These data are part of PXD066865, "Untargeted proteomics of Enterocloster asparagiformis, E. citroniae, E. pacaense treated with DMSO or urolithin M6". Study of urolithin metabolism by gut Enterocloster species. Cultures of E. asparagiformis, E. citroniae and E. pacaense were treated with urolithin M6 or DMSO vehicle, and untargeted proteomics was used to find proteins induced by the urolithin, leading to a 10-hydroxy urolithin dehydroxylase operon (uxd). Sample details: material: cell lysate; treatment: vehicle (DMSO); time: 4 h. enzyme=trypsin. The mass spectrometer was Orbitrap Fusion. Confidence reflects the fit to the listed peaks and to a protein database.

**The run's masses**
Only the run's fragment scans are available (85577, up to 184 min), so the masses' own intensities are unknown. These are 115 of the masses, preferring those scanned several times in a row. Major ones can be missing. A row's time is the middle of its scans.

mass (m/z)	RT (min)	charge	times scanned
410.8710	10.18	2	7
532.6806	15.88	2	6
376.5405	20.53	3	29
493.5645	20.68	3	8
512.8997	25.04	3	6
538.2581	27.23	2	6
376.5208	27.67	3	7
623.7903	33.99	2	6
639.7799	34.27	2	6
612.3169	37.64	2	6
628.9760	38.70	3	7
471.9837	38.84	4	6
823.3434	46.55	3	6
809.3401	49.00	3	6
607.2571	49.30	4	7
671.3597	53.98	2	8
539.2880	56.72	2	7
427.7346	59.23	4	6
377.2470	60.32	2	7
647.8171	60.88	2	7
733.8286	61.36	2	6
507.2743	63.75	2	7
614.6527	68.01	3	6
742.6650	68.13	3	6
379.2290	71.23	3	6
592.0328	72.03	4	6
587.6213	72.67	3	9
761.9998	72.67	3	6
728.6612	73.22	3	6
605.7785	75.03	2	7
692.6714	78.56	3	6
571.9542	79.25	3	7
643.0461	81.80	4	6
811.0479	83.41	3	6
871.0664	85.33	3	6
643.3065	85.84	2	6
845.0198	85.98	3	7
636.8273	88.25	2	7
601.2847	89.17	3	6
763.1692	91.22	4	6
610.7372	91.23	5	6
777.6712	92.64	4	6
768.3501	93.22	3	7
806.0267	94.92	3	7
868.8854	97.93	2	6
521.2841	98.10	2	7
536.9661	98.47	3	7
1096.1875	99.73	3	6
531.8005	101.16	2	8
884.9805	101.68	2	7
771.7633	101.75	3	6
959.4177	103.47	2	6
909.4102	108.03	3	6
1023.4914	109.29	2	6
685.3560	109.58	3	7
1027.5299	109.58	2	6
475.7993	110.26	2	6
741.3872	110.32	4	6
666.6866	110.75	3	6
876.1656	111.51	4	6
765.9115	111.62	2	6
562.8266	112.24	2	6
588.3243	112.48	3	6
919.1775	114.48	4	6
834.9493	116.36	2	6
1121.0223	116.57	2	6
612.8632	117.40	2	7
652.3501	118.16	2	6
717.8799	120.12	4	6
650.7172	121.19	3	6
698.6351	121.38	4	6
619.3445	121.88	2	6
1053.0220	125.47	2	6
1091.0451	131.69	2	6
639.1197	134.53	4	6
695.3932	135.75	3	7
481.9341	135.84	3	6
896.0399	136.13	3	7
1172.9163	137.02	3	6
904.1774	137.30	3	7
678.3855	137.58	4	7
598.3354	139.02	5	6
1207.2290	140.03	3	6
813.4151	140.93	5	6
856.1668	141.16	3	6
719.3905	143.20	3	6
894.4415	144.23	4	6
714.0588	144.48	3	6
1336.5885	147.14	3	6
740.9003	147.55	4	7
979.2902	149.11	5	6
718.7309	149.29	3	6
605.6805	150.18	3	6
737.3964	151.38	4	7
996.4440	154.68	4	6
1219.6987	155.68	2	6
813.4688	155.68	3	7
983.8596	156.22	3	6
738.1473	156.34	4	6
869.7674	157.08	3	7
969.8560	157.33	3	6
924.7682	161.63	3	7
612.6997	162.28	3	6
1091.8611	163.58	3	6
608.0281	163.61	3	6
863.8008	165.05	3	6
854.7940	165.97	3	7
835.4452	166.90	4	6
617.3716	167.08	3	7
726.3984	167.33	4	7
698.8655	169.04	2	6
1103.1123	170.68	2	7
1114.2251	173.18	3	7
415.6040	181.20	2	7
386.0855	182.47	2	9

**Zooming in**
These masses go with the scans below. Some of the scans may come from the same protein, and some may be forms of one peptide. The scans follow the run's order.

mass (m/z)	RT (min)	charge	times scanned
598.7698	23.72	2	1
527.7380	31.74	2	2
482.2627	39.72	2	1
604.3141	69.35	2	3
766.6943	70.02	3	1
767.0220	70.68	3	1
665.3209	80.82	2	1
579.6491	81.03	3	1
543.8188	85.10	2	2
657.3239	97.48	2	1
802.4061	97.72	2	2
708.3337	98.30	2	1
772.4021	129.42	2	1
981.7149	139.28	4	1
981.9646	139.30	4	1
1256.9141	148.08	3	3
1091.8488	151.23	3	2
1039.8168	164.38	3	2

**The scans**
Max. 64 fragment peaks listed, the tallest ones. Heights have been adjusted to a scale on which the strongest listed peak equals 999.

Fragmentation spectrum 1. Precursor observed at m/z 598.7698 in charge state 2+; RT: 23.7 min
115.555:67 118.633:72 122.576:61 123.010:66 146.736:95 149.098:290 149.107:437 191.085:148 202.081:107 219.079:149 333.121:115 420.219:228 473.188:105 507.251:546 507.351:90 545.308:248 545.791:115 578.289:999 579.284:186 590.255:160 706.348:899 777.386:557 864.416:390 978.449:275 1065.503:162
ID: MSNSAQASASSR
Match confidence: confident
Identified fragments: 191.085: a2; 202.081: int. SN; 219.079: b2; 333.121: b3; 420.219: y4; 473.188: b5-H2O; 507.251: y5; 578.289: y6; 590.255: p-NH3++; 706.348: y7; 777.386: y8; 864.416: y9; 978.449: y10; 1065.503: y11

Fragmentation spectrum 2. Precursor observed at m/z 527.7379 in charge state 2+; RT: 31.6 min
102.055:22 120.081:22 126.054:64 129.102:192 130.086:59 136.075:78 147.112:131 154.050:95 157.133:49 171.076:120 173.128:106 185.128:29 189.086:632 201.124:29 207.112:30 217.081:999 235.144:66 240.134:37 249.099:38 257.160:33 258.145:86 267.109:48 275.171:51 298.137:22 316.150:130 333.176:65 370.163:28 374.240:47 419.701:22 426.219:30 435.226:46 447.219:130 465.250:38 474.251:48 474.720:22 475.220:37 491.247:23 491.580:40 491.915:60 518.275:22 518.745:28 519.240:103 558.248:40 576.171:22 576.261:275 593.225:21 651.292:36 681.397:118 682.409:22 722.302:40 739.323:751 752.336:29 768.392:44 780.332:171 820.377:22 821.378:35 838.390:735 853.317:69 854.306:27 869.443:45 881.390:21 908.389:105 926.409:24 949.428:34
ID: SEVYENGEK
Match confidence: confident
Identified fragments: 102.055: E immonium; 129.102: y1-H2O; 130.086: y1-NH3; 136.075: Y immonium; 147.112: y1; 189.086: a2; 217.081: b2; 258.145: y2-H2O; 298.137: b3-H2O; 316.150: b3; 333.176: y3; 370.163: y6++; 419.701: y7++; 447.219: y4; 475.220: y8-H2O++; 558.248: y5-H2O; 576.261: y5; 722.302: b6; 739.323: y6; 820.377: y7-H2O; 838.390: y7; 949.428: y8-H2O

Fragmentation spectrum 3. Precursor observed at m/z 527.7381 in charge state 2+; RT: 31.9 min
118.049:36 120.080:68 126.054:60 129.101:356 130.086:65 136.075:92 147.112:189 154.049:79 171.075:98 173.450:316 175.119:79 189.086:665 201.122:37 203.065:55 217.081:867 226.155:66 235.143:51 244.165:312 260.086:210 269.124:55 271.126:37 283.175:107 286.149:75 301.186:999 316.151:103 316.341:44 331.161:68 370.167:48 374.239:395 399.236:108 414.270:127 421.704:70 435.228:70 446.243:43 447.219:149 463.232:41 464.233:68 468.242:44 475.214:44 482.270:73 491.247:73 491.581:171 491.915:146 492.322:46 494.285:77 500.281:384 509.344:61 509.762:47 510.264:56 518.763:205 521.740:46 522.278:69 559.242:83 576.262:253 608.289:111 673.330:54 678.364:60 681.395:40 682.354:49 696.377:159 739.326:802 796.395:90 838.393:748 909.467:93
The same precursor as scan 2 and at about the same time. Shared peaks include that scan's b2, b3, y1, y4, y5, y6, y6++ and y7.
ID: SEVYENGEK
Match confidence: confident
Identified fragments: 129.101: y1-H2O; 130.086: y1-NH3; 136.075: Y immonium; 147.112: y1; 189.086: a2; 217.081: b2; 316.151: b3; 370.167: y6++; 447.219: y4; 475.214: y8-H2O++; 559.242: y5-NH3; 576.262: y5; 739.326: y6; 838.393: y7

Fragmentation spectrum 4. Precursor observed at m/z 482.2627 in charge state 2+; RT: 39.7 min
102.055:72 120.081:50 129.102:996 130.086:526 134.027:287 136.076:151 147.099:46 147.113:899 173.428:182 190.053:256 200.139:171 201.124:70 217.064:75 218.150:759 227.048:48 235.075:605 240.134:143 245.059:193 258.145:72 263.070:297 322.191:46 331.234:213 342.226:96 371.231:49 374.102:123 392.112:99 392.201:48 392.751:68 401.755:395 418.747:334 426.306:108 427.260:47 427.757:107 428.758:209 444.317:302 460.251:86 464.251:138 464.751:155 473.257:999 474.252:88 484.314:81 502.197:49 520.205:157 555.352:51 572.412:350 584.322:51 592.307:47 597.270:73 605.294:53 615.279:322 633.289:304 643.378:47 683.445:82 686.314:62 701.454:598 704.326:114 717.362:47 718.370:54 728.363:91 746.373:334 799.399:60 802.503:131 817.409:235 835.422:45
ID: C[+58.0055]TEKLIAK
Match confidence: fairly confident
Identified fragments: 102.055: E immonium; 129.102: y1-H2O; 130.086: y1-NH3; 134.027: a1; 147.113: y1; 200.139: y2-H2O; 201.124: y2-NH3; 218.150: y2; 235.075: a2; 240.134: int. EK-H2O; 245.059: b2-H2O; 258.145: int. EK; 263.070: b2; 331.234: y3; 342.226: y6-H2O++; 371.231: int. EKL; 374.102: b3-H2O; 392.112: b3; 392.751: y7-H2O++; 401.755: y7++; 426.306: y4-H2O; 444.317: y4; 473.257: p-H2O++; 484.314: int. EKLI; 502.197: b4-H2O; 520.205: b4; 572.412: y5; 605.294: a5; 615.279: b5-H2O; 633.289: b5; 683.445: y6-H2O; 701.454: y6; 728.363: b6-H2O; 746.373: b6; 799.399: b7-H2O; 802.503: y7; 817.409: b7

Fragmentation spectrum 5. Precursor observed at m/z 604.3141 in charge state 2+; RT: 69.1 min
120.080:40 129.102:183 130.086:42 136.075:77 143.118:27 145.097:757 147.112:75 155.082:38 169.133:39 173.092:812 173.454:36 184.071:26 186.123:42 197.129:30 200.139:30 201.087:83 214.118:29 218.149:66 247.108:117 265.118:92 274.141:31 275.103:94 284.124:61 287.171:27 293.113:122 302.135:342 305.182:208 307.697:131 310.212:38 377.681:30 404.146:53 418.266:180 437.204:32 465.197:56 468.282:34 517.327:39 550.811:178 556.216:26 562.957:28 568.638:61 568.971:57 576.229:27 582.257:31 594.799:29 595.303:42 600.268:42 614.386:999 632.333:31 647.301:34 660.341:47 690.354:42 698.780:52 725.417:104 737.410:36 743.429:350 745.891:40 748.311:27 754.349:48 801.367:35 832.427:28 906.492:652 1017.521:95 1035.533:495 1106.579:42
ID: TAEYEPVLSAK
Match confidence: confident
Identified fragments: 129.102: y1-H2O; 130.086: y1-NH3; 136.075: Y immonium; 145.097: a2; 147.112: y1; 155.082: b2-H2O; 169.133: int. PV-CO; 173.092: b2; 197.129: int. PV; 200.139: y2-H2O; 201.087: int. AE; 218.149: y2; 265.118: int. EY-CO; 274.141: a3; 275.103: int. EY-H2O; 284.124: b3-H2O; 287.171: y3-H2O; 293.113: int. EY; 302.135: b3; 305.182: y3; 307.697: y6++; 310.212: int. PVL; 418.266: y4; 437.204: a4; 465.197: b4; 468.282: int. PVLSA; 576.229: b5-H2O; 595.303: p-H2O++; 614.386: y6; 725.417: y7-H2O; 743.429: y7; 906.492: y8; 1017.521: y9-H2O; 1035.533: y9; 1106.579: y10

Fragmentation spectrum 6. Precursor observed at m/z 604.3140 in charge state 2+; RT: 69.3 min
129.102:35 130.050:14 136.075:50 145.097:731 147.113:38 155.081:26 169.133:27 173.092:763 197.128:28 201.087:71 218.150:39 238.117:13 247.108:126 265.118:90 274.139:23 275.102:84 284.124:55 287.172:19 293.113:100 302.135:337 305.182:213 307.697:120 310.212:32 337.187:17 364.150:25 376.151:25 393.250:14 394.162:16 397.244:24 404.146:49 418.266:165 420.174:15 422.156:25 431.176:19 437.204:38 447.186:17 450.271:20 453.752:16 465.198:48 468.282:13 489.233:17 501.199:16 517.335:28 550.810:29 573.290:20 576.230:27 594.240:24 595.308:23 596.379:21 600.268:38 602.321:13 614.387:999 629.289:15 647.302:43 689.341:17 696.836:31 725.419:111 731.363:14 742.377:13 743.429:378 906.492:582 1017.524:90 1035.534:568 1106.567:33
Same precursor as scan 5 and at about the same time. The peaks in common include that scan's y3, y4, y6, y6++, y7, y8, y9 and y10.
ID: TAEYEPVLSAK
Match confidence: confident
Identified fragments: 129.102: y1-H2O; 136.075: Y immonium; 145.097: a2; 147.113: y1; 155.081: b2-H2O; 169.133: int. PV-CO; 173.092: b2; 197.128: int. PV; 201.087: int. AE; 218.150: y2; 265.118: int. EY-CO; 274.139: a3; 275.102: int. EY-H2O; 284.124: b3-H2O; 287.172: y3-H2O; 293.113: int. EY; 302.135: b3; 305.182: y3; 307.697: y6++; 310.212: int. PVL; 364.150: int. AEY; 397.244: int. PVLS; 404.146: int. EYE-H2O; 418.266: y4; 422.156: int. EYE; 437.204: a4; 447.186: b4-H2O; 453.752: y8++; 465.198: b4; 468.282: int. PVLSA; 489.233: int. YEPV; 517.335: y5; 576.230: b5-H2O; 594.240: b5; 595.308: p-H2O++; 596.379: y6-H2O; 614.387: y6; 725.419: y7-H2O; 743.429: y7; 906.492: y8; 1017.524: y9-H2O; 1035.534: y9; 1106.567: y10

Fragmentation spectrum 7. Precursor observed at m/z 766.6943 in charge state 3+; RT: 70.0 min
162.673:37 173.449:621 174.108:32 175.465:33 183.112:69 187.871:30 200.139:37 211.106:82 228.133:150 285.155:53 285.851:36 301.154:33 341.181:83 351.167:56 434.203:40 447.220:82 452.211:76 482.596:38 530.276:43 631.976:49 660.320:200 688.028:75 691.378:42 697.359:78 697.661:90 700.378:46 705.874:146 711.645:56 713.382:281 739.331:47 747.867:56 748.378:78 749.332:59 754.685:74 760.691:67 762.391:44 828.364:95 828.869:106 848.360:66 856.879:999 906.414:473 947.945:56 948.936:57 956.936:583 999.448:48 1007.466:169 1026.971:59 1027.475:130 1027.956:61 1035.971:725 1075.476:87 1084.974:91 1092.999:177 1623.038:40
ID: LNGTTVGC[+58.0055]VANRSEVYENGEK
Match confidence: fairly confident
Identified fragments: 200.139: a2; 211.106: b2-NH3; 228.133: b2; 285.155: b3; 447.220: y4; 739.331: y6; 747.867: y13++; 760.691: p-H2O+++; 828.364: y14++; 828.869: y14++ iso1; 848.360: y15-NH3++; 856.879: y15++; 906.414: y16++; 947.945: y17-H2O++; 956.936: y17++; 1007.466: y18++; 1026.971: y19-H2O++; 1027.475: y19-H2O++ iso1; 1035.971: y19++; 1092.999: y20++

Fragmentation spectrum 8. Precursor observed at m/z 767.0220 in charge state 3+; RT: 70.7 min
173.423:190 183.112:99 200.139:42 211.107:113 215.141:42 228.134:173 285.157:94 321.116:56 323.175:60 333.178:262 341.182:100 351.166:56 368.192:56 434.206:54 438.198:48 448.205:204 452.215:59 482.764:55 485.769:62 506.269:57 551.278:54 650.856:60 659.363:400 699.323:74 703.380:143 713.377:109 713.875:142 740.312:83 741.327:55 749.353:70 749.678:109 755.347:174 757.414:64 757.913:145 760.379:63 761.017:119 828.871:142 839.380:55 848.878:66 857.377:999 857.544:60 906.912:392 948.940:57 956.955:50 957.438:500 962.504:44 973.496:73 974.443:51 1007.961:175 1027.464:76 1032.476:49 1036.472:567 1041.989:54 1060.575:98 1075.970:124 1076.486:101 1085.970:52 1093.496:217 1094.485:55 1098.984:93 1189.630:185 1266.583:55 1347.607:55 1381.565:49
Against scan 7, this peptide measures about 0.98 Da heavier. Recurring here: scan 7's b2 and b3. Shifted by that mass, divided by the ion's charge: scan 7's y4 to 448.205, y6 to 740.312, y14++ to 828.871, y15++ to 857.377, y16++ to 906.912.
ID: LNGTTVGC[+58.0055]VANRSEVYEN[+0.9840]GEK
Match confidence: fairly confident
Identified fragments: 200.139: a2; 211.107: b2-NH3; 228.134: b2; 285.157: b3; 333.178: y3; 368.192: b4-H2O; 448.205: y4; 740.312: y6; 761.017: p-H2O+++; 828.871: y14++; 839.380: y7; 857.377: y15++; 906.912: y16++; 957.438: y17++; 1007.961: y18++; 1027.464: y19-H2O++; 1036.472: y19++; 1093.496: y20++

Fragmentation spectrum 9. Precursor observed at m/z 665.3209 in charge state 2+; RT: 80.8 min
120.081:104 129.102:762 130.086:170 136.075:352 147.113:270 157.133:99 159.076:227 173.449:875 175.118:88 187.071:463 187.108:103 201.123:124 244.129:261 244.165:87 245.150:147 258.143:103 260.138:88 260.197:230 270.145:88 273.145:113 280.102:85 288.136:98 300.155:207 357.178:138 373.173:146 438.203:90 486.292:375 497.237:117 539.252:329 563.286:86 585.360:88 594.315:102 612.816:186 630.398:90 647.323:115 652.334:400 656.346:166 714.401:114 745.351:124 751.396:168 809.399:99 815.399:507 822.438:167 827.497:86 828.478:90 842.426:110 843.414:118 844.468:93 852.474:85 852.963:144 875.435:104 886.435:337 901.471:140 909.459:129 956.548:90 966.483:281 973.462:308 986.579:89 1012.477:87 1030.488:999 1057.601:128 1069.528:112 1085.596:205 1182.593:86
ID: DALGSAYLTM(+15.99)GSK
Match confidence: confident
Identified fragments: 129.102: y1-H2O; 130.086: y1-NH3; 136.075: Y immonium; 147.113: y1; 159.076: a2; 187.071: b2; 258.143: int. LGS; 300.155: b3; 357.178: b4; 438.203: y4; 497.237: b6-H2O; 539.252: y5; 563.286: y11-H2O++; 652.334: y6; 751.396: y7-CH4SO; 815.399: y7; 822.438: y8-CH4SO; 886.435: y8; 973.462: y9; 1012.477: y10-H2O; 1030.488: y10

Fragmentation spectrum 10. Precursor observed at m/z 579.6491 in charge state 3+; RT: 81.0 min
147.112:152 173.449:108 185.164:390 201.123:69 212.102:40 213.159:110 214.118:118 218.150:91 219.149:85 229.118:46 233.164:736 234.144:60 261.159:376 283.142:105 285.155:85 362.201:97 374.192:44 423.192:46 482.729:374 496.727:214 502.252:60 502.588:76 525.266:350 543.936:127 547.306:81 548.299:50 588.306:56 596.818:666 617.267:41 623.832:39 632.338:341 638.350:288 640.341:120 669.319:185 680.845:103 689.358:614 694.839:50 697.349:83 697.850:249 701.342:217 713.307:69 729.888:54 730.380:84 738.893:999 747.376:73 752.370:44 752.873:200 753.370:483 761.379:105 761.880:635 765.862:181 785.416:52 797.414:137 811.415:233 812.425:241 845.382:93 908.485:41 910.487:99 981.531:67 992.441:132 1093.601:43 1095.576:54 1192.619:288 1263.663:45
ID: LFVNAPNALKGNYTSK
Match confidence: confident
Identified fragments: 147.112: y1; 212.102: int. PN; 214.118: int. VN; 233.164: a2; 234.144: y2; 261.159: b2; 283.142: int. NAP; 285.155: int. VNA; 588.306: y11-NH3++; 596.818: y11++; 632.338: y12++; 669.319: y6; 680.845: y13-NH3++; 689.358: y13++; 729.888: y14-H2O++; 730.380: y14-NH3++; 738.893: y14++; 797.414: y7; 812.425: y15++; 981.531: y9; 1095.576: y10; 1192.619: y11; 1263.663: y12

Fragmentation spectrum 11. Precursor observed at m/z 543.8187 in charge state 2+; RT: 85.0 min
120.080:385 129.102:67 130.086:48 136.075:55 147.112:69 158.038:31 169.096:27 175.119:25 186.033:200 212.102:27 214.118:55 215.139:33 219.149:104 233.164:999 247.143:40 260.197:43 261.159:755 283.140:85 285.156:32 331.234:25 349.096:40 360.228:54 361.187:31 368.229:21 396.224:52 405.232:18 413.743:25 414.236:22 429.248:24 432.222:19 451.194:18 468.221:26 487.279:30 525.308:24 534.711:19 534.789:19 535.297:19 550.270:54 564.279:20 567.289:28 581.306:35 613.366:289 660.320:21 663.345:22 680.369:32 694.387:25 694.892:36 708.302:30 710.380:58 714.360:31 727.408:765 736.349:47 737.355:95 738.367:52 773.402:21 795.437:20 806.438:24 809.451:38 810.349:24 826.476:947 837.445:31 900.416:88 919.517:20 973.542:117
Against scan 10, the neutral mass is about 650.30 Da lighter. Recurring here: scan 10's b2 and y1. Shifted by that mass, divided by the ion's charge: scan 10's y9 to 331.234 (y3 here), y12 to 613.366 (y6 here), y14++ to 413.743 (y8++ here), y15++ to 487.279 (y9++ here).
ID: LFVNAPNALK
Match confidence: confident
Identified fragments: 120.080: F immonium; 129.102: y1-H2O; 130.086: y1-NH3; 147.112: y1; 169.096: int. AP; 212.102: int. PN; 214.118: int. VN; 219.149: int. FV-CO; 233.164: a2; 247.143: int. FV; 260.197: y2; 261.159: b2; 283.140: int. NAP; 285.156: int. VNA; 331.234: y3; 360.228: b3; 361.187: int. FVN; 396.224: int. PNAL; 405.232: y8-NH3++; 413.743: y8++; 432.222: int. FVNA; 487.279: y9++; 525.308: y5-NH3; 613.366: y6; 710.380: y7-NH3; 727.408: y7; 809.451: y8-NH3; 826.476: y8; 973.542: y9

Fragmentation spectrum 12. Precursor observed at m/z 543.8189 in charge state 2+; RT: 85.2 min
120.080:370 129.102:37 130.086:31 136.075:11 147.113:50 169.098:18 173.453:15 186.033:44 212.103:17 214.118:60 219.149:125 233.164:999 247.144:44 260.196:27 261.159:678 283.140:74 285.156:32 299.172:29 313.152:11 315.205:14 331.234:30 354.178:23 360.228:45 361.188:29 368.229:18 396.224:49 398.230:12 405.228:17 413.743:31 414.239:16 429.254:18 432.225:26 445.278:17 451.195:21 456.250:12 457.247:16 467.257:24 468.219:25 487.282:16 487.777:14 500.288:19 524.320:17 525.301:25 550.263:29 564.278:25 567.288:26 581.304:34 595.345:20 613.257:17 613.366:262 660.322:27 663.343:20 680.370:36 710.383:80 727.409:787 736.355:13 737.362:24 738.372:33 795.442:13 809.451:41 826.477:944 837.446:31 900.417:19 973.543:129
The same precursor as scan 11 and at about the same time. The peaks in common include that scan's y2, y3, y6, y7, y8, y8++, y9 and y9++.
ID: LFVNAPNALK
Match confidence: confident
Identified fragments: 120.080: F immonium; 129.102: y1-H2O; 130.086: y1-NH3; 147.113: y1; 169.098: int. AP; 212.103: int. PN; 214.118: int. VN; 219.149: int. FV-CO; 233.164: a2; 247.144: int. FV; 260.196: y2; 261.159: b2; 283.140: int. NAP; 285.156: int. VNA; 299.172: int. NAL; 331.234: y3; 354.178: int. APNA; 360.228: b3; 361.188: int. FVN; 396.224: int. PNAL; 405.228: y8-NH3++; 413.743: y8++; 432.225: int. FVNA; 445.278: y4; 457.247: b4-NH3; 487.282: y9++; 525.301: y5-NH3; 613.366: y6; 710.383: y7-NH3; 727.409: y7; 809.451: y8-NH3; 826.477: y8; 973.543: y9

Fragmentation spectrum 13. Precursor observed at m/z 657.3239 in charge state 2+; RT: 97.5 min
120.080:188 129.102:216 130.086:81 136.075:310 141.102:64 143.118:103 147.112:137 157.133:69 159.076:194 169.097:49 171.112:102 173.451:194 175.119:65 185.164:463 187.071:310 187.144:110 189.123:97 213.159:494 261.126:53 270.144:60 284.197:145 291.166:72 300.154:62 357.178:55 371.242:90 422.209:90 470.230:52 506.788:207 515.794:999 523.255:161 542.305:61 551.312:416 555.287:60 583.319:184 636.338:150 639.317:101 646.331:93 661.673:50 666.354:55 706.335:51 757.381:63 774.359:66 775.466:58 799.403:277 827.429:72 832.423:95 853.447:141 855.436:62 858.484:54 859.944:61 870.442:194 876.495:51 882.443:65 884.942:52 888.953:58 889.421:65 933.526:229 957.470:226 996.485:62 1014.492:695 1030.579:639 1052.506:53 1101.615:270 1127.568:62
Relative to scan 9, the neutral mass is about 15.99 Da lighter. Shared peaks include scan 9's b2, b3, b4 and y1. Shifted by that mass: scan 9's y4 to 422.209, y5 to 523.255, y6 to 636.338, y7 to 799.403, y8 to 870.442.
ID: DALGSAYLTMGSK
Match confidence: confident
Identified fragments: 129.102: y1-H2O; 130.086: y1-NH3; 136.075: Y immonium; 147.112: y1; 159.076: a2; 187.071: b2; 291.166: y3; 300.154: b3; 357.178: b4; 422.209: y4; 470.230: y9-H2O++; 523.255: y5; 555.287: y11-H2O++; 636.338: y6; 799.403: y7; 870.442: y8; 957.470: y9; 996.485: y10-H2O; 1014.492: y10; 1127.568: y11
Likely co-fragmented peptide: IVAPGTDLTVSLK, 2+, precursor 657.39. Ions: 213.159: b2; 284.197: b3; 933.526: y9; 1030.579: y10; 1101.615: y11

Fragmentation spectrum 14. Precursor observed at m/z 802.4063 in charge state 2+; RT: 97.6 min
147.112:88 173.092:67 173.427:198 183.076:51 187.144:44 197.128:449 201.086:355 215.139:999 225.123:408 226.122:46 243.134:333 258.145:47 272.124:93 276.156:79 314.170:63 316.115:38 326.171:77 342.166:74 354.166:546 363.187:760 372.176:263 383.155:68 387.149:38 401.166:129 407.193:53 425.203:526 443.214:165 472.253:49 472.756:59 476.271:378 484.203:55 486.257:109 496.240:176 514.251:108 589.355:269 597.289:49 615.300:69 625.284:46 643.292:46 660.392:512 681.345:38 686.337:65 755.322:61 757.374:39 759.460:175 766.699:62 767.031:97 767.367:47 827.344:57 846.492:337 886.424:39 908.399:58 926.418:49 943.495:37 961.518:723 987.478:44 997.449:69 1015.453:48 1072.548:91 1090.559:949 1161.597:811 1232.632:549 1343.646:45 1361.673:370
ID: EIEAAEDSVALISEK
Match confidence: confident
Identified fragments: 147.112: y1; 173.092: int. EA-CO; 183.076: int. EA-H2O; 201.086: int. EA; 215.139: a2; 225.123: b2-H2O; 243.134: b2; 258.145: y2-H2O; 272.124: int. EAA; 276.156: y2; 314.170: int. IEA; 316.115: int. AED; 354.166: b3-H2O; 363.187: y3; 372.176: b3; 387.149: int. AAED; 401.166: int. EAAE; 425.203: b4-H2O; 443.214: b4; 472.253: y9-H2O++; 472.756: y9-H2O++ iso1; 476.271: y4; 486.257: a5; 496.240: b5-H2O; 514.251: b5; 589.355: y5; 615.300: a6; 625.284: b6-H2O; 643.292: b6; 660.392: y6; 681.345: y13++; 759.460: y7; 827.344: b8-H2O; 846.492: y8; 926.418: b9-H2O; 961.518: y9; 997.449: b10-H2O; 1015.453: b10; 1072.548: y10-H2O; 1090.559: y10; 1161.597: y11; 1232.632: y12; 1361.673: y13

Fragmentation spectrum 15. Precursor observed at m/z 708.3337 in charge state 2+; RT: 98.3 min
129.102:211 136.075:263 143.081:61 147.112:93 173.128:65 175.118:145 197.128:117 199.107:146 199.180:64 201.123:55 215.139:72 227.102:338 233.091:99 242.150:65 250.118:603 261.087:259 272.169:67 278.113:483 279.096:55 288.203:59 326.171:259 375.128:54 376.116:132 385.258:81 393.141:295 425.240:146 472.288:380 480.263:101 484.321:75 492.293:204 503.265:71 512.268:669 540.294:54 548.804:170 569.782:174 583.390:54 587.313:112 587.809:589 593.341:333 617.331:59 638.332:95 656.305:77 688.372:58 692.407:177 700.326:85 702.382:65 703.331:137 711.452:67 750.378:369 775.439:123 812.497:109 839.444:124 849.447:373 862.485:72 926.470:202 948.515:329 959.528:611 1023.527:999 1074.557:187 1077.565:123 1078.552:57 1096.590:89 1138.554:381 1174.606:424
ID: NYDPSM(+15.99)VTGFIR
Match confidence: confident
Identified fragments: 136.075: Y immonium; 173.128: int. VT-CO; 175.118: y1; 201.123: int. VT; 250.118: a2; 261.087: b2-NH3; 278.113: b2; 279.096: int. YD; 288.203: y2; 375.128: b3-H2O; 376.116: b3-NH3; 393.141: b3; 492.293: y4; 503.265: y9-H2O++; 512.268: y9++; 569.782: y10++; 593.341: y5; 692.407: y6; 775.439: y7-CH4SO; 839.444: y7; 926.470: y8; 959.528: y9-CH4SO; 1023.527: y9; 1074.557: y10-CH4SO; 1138.554: y10
Likely co-fragmented peptide: AAVPEVVYDPISR, 2+, precursor 708.38. Ions: 143.081: b2; 242.150: b3; 472.288: y4; 587.313: y5; 750.378: y6; 849.447: y7; 948.515: y8; 1174.606: y10

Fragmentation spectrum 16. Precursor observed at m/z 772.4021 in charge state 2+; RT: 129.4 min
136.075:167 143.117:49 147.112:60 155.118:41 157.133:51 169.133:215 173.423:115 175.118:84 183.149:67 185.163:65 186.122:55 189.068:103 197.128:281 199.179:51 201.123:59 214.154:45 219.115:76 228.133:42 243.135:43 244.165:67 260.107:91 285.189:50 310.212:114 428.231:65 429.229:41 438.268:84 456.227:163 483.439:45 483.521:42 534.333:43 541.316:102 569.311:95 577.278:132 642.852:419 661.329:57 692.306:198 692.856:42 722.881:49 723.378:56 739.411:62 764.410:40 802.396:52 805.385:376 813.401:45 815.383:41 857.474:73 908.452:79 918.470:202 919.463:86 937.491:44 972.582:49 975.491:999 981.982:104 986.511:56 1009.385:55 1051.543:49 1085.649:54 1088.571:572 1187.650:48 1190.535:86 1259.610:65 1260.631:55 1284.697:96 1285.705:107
ID: MGAPVIGLIDC[+58.0055]AGLR
Match confidence: fairly confident
Identified fragments: 169.133: int. PV-CO; 175.118: y1; 189.068: b2; 197.128: int. PV; 260.107: b3; 310.212: int. PVI; 428.231: a5; 456.227: b5; 541.316: a6; 569.311: b6; 577.278: y5; 642.852: y12++; 692.306: y6; 739.411: b8; 805.385: y7; 918.470: y8; 975.491: y9; 1088.571: y10; 1187.650: y11; 1284.697: y12; 1285.705: y12 iso1

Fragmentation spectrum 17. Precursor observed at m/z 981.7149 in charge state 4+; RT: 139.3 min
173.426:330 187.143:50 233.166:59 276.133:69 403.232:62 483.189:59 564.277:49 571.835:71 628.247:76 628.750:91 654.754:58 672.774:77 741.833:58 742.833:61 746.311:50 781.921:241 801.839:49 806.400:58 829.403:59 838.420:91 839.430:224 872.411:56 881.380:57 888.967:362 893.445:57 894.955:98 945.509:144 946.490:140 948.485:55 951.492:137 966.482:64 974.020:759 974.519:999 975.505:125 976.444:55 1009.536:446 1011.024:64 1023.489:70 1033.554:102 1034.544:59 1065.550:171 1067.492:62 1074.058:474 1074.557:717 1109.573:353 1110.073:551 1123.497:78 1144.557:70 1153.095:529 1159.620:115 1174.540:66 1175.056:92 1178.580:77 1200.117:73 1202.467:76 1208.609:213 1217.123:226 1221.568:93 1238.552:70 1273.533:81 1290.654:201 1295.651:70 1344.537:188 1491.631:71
ID: GNYTSKC[+58.0055]DTSSAAFQSAEAGLVDFTGDEASILGQIRR
Match confidence: fairly confident
Identified fragments: 276.133: int. FQ; 571.835: y10++; 628.247: b12-H2O++; 628.750: b12-H2O++ iso1; 672.774: b13++; 746.311: b14++; 781.921: y14++; 839.430: y15++; 888.967: y16++; 945.509: y17++; 974.020: y18++; 974.519: y18++ iso1; 1009.536: y19++; 1065.550: y20-NH3++; 1074.058: y20++; 1074.557: y20++ iso1; 1109.573: y21++; 1110.073: y21++ iso1; 1153.095: y22++; 1202.467: b11; 1208.609: y23-NH3++; 1217.123: y23++; 1290.654: y24++; 1344.537: b13

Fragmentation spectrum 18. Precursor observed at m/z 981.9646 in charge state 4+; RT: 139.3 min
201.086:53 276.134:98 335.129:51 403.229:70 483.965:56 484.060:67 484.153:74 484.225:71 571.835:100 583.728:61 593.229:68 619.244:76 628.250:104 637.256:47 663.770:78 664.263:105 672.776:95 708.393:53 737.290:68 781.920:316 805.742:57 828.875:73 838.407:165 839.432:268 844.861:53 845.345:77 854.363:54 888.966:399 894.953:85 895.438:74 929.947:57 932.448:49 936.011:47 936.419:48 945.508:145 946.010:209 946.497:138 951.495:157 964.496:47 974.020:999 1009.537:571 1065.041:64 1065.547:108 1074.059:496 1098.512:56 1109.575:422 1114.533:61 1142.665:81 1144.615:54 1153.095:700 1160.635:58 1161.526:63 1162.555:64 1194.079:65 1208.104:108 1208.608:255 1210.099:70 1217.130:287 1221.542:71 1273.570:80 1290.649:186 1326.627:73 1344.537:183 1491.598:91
ID: GNYTSKC[+58.0055]DTSSAAFQSAEAGLVDFTGDEASILGQIRR with an M+1 precursor
Match confidence: fairly confident
Identified fragments: 201.086: int. AE; 276.134: int. FQ; 571.835: y10++; 628.250: b12-H2O++; 637.256: b12++; 663.770: b13-H2O++; 664.263: b13-NH3++; 672.776: b13++; 781.920: y14++; 839.432: y15++; 845.345: b16-NH3++; 888.966: y16++; 945.508: y17++; 946.010: y17++ iso1; 974.020: y18++; 1009.537: y19++; 1065.547: y20-NH3++; 1074.059: y20++; 1109.575: y21++; 1142.665: y10; 1153.095: y22++; 1208.608: y23-NH3++; 1217.130: y23++; 1290.649: y24++; 1344.537: b13; 1491.598: b14

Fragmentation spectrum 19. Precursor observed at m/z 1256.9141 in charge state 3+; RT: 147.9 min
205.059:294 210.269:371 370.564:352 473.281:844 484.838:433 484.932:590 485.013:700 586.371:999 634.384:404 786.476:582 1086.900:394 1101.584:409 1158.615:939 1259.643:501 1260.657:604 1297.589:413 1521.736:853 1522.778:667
ID: GNYTSKC[+58.0055]DTSSAAFQSAEAGLVDFTGDEASILGQIR with an M+1 precursor
Match confidence: tentative
Other candidates: GN[+0.9840]YTSKC[+58.0055]DTSSAAFQSAEAGLVDFTGDEASILGQIR - doubtful
Identified fragments, taking the likeliest candidate: 473.281: y4; 586.371: y5; 786.476: y7; 1101.584: y10; 1158.615: y11; 1259.643: y12; 1260.657: y12 iso1; 1521.736: y14

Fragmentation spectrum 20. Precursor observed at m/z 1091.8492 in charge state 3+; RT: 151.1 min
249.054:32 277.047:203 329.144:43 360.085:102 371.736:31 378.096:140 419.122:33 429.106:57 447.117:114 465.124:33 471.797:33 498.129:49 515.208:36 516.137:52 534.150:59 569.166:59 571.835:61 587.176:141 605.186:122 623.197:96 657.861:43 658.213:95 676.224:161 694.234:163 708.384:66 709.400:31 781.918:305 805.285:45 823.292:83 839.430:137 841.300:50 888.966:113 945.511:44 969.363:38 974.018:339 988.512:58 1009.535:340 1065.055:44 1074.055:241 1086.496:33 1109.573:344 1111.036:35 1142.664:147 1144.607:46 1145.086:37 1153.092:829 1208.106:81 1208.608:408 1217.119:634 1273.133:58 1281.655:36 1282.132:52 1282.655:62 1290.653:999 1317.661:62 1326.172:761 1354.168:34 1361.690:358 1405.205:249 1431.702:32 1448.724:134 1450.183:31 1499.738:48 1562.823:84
Relative to scan 17, this peptide measures about 650.30 Da lighter. Shared peaks include scan 17's y17++, y18++, y19++, y20++, y21++, y22++, y23++ and y24++. Shifted by that mass: that scan's b13 to 694.234 (b7 here).
ID: C[+58.0055]DTSSAAFQSAEAGLVDFTGDEASILGQIRR
Match confidence: fairly confident
Identified fragments: 249.054: a2; 277.047: b2; 329.144: int. AEAG; 360.085: b3-H2O; 371.736: y6++; 378.096: b3; 447.117: b4-H2O; 465.124: b4; 471.797: y8++; 534.150: b5-H2O; 571.835: y10++; 605.186: b6-H2O; 623.197: b6; 657.861: y12++; 676.224: b7-H2O; 694.234: b7; 708.384: y13++; 781.918: y14++; 823.292: b8-H2O; 839.430: y15++; 841.300: b8; 888.966: y16++; 945.511: y17++; 969.363: b9; 974.018: y18++; 1009.535: y19++; 1065.055: y20-H2O++; 1074.055: y20++; 1109.573: y21++; 1142.664: y10; 1153.092: y22++; 1208.106: y23-H2O++; 1208.608: y23-NH3++; 1217.119: y23++; 1281.655: y24-H2O++; 1282.132: y24-NH3++; 1290.653: y24++; 1317.661: y25-NH3++; 1326.172: y25++; 1361.690: y26++; 1405.205: y27++; 1448.724: y28++; 1562.823: y14

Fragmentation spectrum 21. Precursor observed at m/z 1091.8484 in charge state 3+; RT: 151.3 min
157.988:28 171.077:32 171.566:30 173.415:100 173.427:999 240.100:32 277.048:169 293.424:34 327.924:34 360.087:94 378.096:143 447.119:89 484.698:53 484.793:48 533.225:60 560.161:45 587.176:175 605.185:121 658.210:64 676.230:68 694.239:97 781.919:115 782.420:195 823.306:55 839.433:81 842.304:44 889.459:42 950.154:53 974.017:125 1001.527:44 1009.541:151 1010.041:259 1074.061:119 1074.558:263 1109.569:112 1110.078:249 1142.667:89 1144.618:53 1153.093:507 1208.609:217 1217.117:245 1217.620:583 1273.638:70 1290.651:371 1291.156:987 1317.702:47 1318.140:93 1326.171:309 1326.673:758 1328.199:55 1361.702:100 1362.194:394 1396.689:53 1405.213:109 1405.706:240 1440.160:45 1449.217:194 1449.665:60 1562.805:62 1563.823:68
Same precursor as scan 20 and at about the same time. The peaks in common include scan 20's y20++, y21++, y22++, y23++, y24++, y25++, y26++ and y27++.
ID: C[+58.0055]DTSSAAFQSAEAGLVDFTGDEASILGQIRR
Match confidence: fairly confident
Identified fragments: 277.048: b2; 360.087: b3-H2O; 378.096: b3; 447.119: b4-H2O; 605.185: b6-H2O; 676.230: b7-H2O; 694.239: b7; 781.919: y14++; 782.420: y14++ iso1; 823.306: b8-H2O; 839.433: y15++; 974.017: y18++; 1009.541: y19++; 1010.041: y19++ iso1; 1074.061: y20++; 1074.558: y20++ iso1; 1109.569: y21++; 1110.078: y21++ iso1; 1142.667: y10; 1153.093: y22++; 1208.609: y23-NH3++; 1217.117: y23++; 1217.620: y23++ iso1; 1290.651: y24++; 1291.156: y24++ iso1; 1326.171: y25++; 1326.673: y25++ iso1; 1361.702: y26++; 1396.689: y27-NH3++; 1405.213: y27++; 1405.706: y27++ iso1; 1562.805: y14

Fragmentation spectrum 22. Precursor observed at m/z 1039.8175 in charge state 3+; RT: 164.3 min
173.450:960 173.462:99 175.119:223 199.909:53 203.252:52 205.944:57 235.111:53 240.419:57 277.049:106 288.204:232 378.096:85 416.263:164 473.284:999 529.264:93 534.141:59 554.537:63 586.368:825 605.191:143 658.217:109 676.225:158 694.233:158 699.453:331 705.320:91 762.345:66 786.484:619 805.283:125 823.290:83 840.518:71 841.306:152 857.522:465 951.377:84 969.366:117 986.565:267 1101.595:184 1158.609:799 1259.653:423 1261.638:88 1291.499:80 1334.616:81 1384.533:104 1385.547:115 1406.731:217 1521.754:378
Against scan 21, this peptide measures about 156.09 Da lighter. The peaks in common include that scan's b2, b3 and b7. Shifted by that mass: that scan's y10 to 986.565 (y9 here), y14 to 1406.731 (y13 here).
ID: C[+58.0055]DTSSAAFQSAEAGLVDFTGDEASILGQIR
Match confidence: fairly confident
Identified fragments: 175.119: y1; 277.049: b2; 288.204: y2; 378.096: b3; 416.263: y3; 473.284: y4; 586.368: y5; 605.191: b6-H2O; 676.225: b7-H2O; 694.233: b7; 699.453: y6; 786.484: y7; 823.290: b8-H2O; 841.306: b8; 857.522: y8; 969.366: b9; 986.565: y9; 1101.595: y10; 1158.609: y11; 1259.653: y12; 1384.533: b14; 1385.547: b14 iso1; 1406.731: y13; 1521.754: y14

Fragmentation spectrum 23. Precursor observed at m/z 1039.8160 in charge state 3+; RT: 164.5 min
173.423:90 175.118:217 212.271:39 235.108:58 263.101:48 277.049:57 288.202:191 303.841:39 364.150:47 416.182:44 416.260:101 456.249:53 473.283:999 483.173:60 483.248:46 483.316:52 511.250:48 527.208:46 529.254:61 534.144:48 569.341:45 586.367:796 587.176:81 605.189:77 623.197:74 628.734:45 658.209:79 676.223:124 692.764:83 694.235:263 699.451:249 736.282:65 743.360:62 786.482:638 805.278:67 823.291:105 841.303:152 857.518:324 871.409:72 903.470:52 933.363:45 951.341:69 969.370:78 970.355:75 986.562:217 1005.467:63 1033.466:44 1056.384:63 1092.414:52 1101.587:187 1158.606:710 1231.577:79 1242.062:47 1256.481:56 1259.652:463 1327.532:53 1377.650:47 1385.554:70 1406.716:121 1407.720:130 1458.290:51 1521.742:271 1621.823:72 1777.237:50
The same precursor as scan 22 and at about the same time. Shared peaks include scan 22's y7, y8, y9, y10, y11, y12, y13 and y14.
ID: C[+58.0055]DTSSAAFQSAEAGLVDFTGDEASILGQIR
Match confidence: fairly confident
Identified fragments: 175.118: y1; 235.108: int. DF-CO; 263.101: int. DF; 277.049: b2; 288.202: y2; 364.150: int. DFT; 416.260: y3; 456.249: y4-NH3; 473.283: y4; 534.144: b5-H2O; 569.341: y5-NH3; 586.367: y5; 605.189: b6-H2O; 623.197: b6; 676.223: b7-H2O; 694.235: b7; 699.451: y6; 786.482: y7; 823.291: b8-H2O; 841.303: b8; 857.518: y8; 951.341: b9-H2O; 969.370: b9; 986.562: y9; 1056.384: b10; 1101.587: y10; 1158.606: y11; 1256.481: b12; 1259.652: y12; 1406.716: y13; 1407.720: y13 iso1; 1521.742: y14

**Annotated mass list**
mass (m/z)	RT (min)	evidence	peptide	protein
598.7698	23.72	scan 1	MSNSAQASASSR	Carboxyl transferase domain protein (C0D841)
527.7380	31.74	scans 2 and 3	SEVYENGEK	Carboxyl transferase domain protein (C0D841)
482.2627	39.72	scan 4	C[+58.0055]TEKLIAK	Carboxyl transferase domain protein (C0D841)
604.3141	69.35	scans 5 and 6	TAEYEPVLSAK	Carboxyl transferase domain protein (C0D841)
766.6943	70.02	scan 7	LNGTTVGC[+58.0055]VANRSEVYENGEK	Carboxyl transferase domain protein (C0D841)
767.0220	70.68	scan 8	LNGTTVGC[+58.0055]VANRSEVYEN[+0.9840]GEK	Carboxyl transferase domain protein (C0D841)
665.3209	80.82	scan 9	DALGSAYLTM(+15.99)GSK	Carboxyl transferase domain protein (C0D841)
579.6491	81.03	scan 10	LFVNAPNALKGNYTSK	Carboxyl transferase domain protein (C0D841)
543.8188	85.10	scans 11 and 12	LFVNAPNALK	Carboxyl transferase domain protein (C0D841)
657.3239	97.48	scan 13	DALGSAYLTMGSK	Carboxyl transferase domain protein (C0D841)
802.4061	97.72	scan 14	EIEAAEDSVALISEK	Carboxyl transferase domain protein (C0D841)
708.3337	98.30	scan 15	NYDPSM(+15.99)VTGFIR	Carboxyl transferase domain protein (C0D841)
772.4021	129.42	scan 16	MGAPVIGLIDC[+58.0055]AGLR	Carboxyl transferase domain protein (C0D841)
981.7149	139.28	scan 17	GNYTSKC[+58.0055]DTSSAAFQSAEAGLVDFTGDEASILGQIRR	Carboxyl transferase domain protein (C0D841)
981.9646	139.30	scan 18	GNYTSKC[+58.0055]DTSSAAFQSAEAGLVDFTGDEASILGQIRR with an M+1 precursor	Carboxyl transferase domain protein (C0D841)
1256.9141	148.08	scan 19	GNYTSKC[+58.0055]DTSSAAFQSAEAGLVDFTGDEASILGQIR with an M+1 precursor (only a guess)	Carboxyl transferase domain protein (C0D841), if the peptide is right
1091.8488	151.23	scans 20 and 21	C[+58.0055]DTSSAAFQSAEAGLVDFTGDEASILGQIRR	Carboxyl transferase domain protein (C0D841)
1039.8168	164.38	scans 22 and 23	C[+58.0055]DTSSAAFQSAEAGLVDFTGDEASILGQIR	Carboxyl transferase domain protein (C0D841)

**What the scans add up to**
- Scans 1, 2, 3, 4, 5, 6, 7, 8, 9, 10, 11, 12, 13, 14, 15, 16, 17, 18, 20, 21, 22 and 23: 14 peptides of Carboxyl transferase domain protein (CLOSTASPAR_05439, C0D841, [Clostridium] asparagiforme). These scans cover residues 6-17, 97-111, 169-215, 270-313, 346-353, 376-388 and 419-433 of its 488 residues. Scan 19 may belong here too.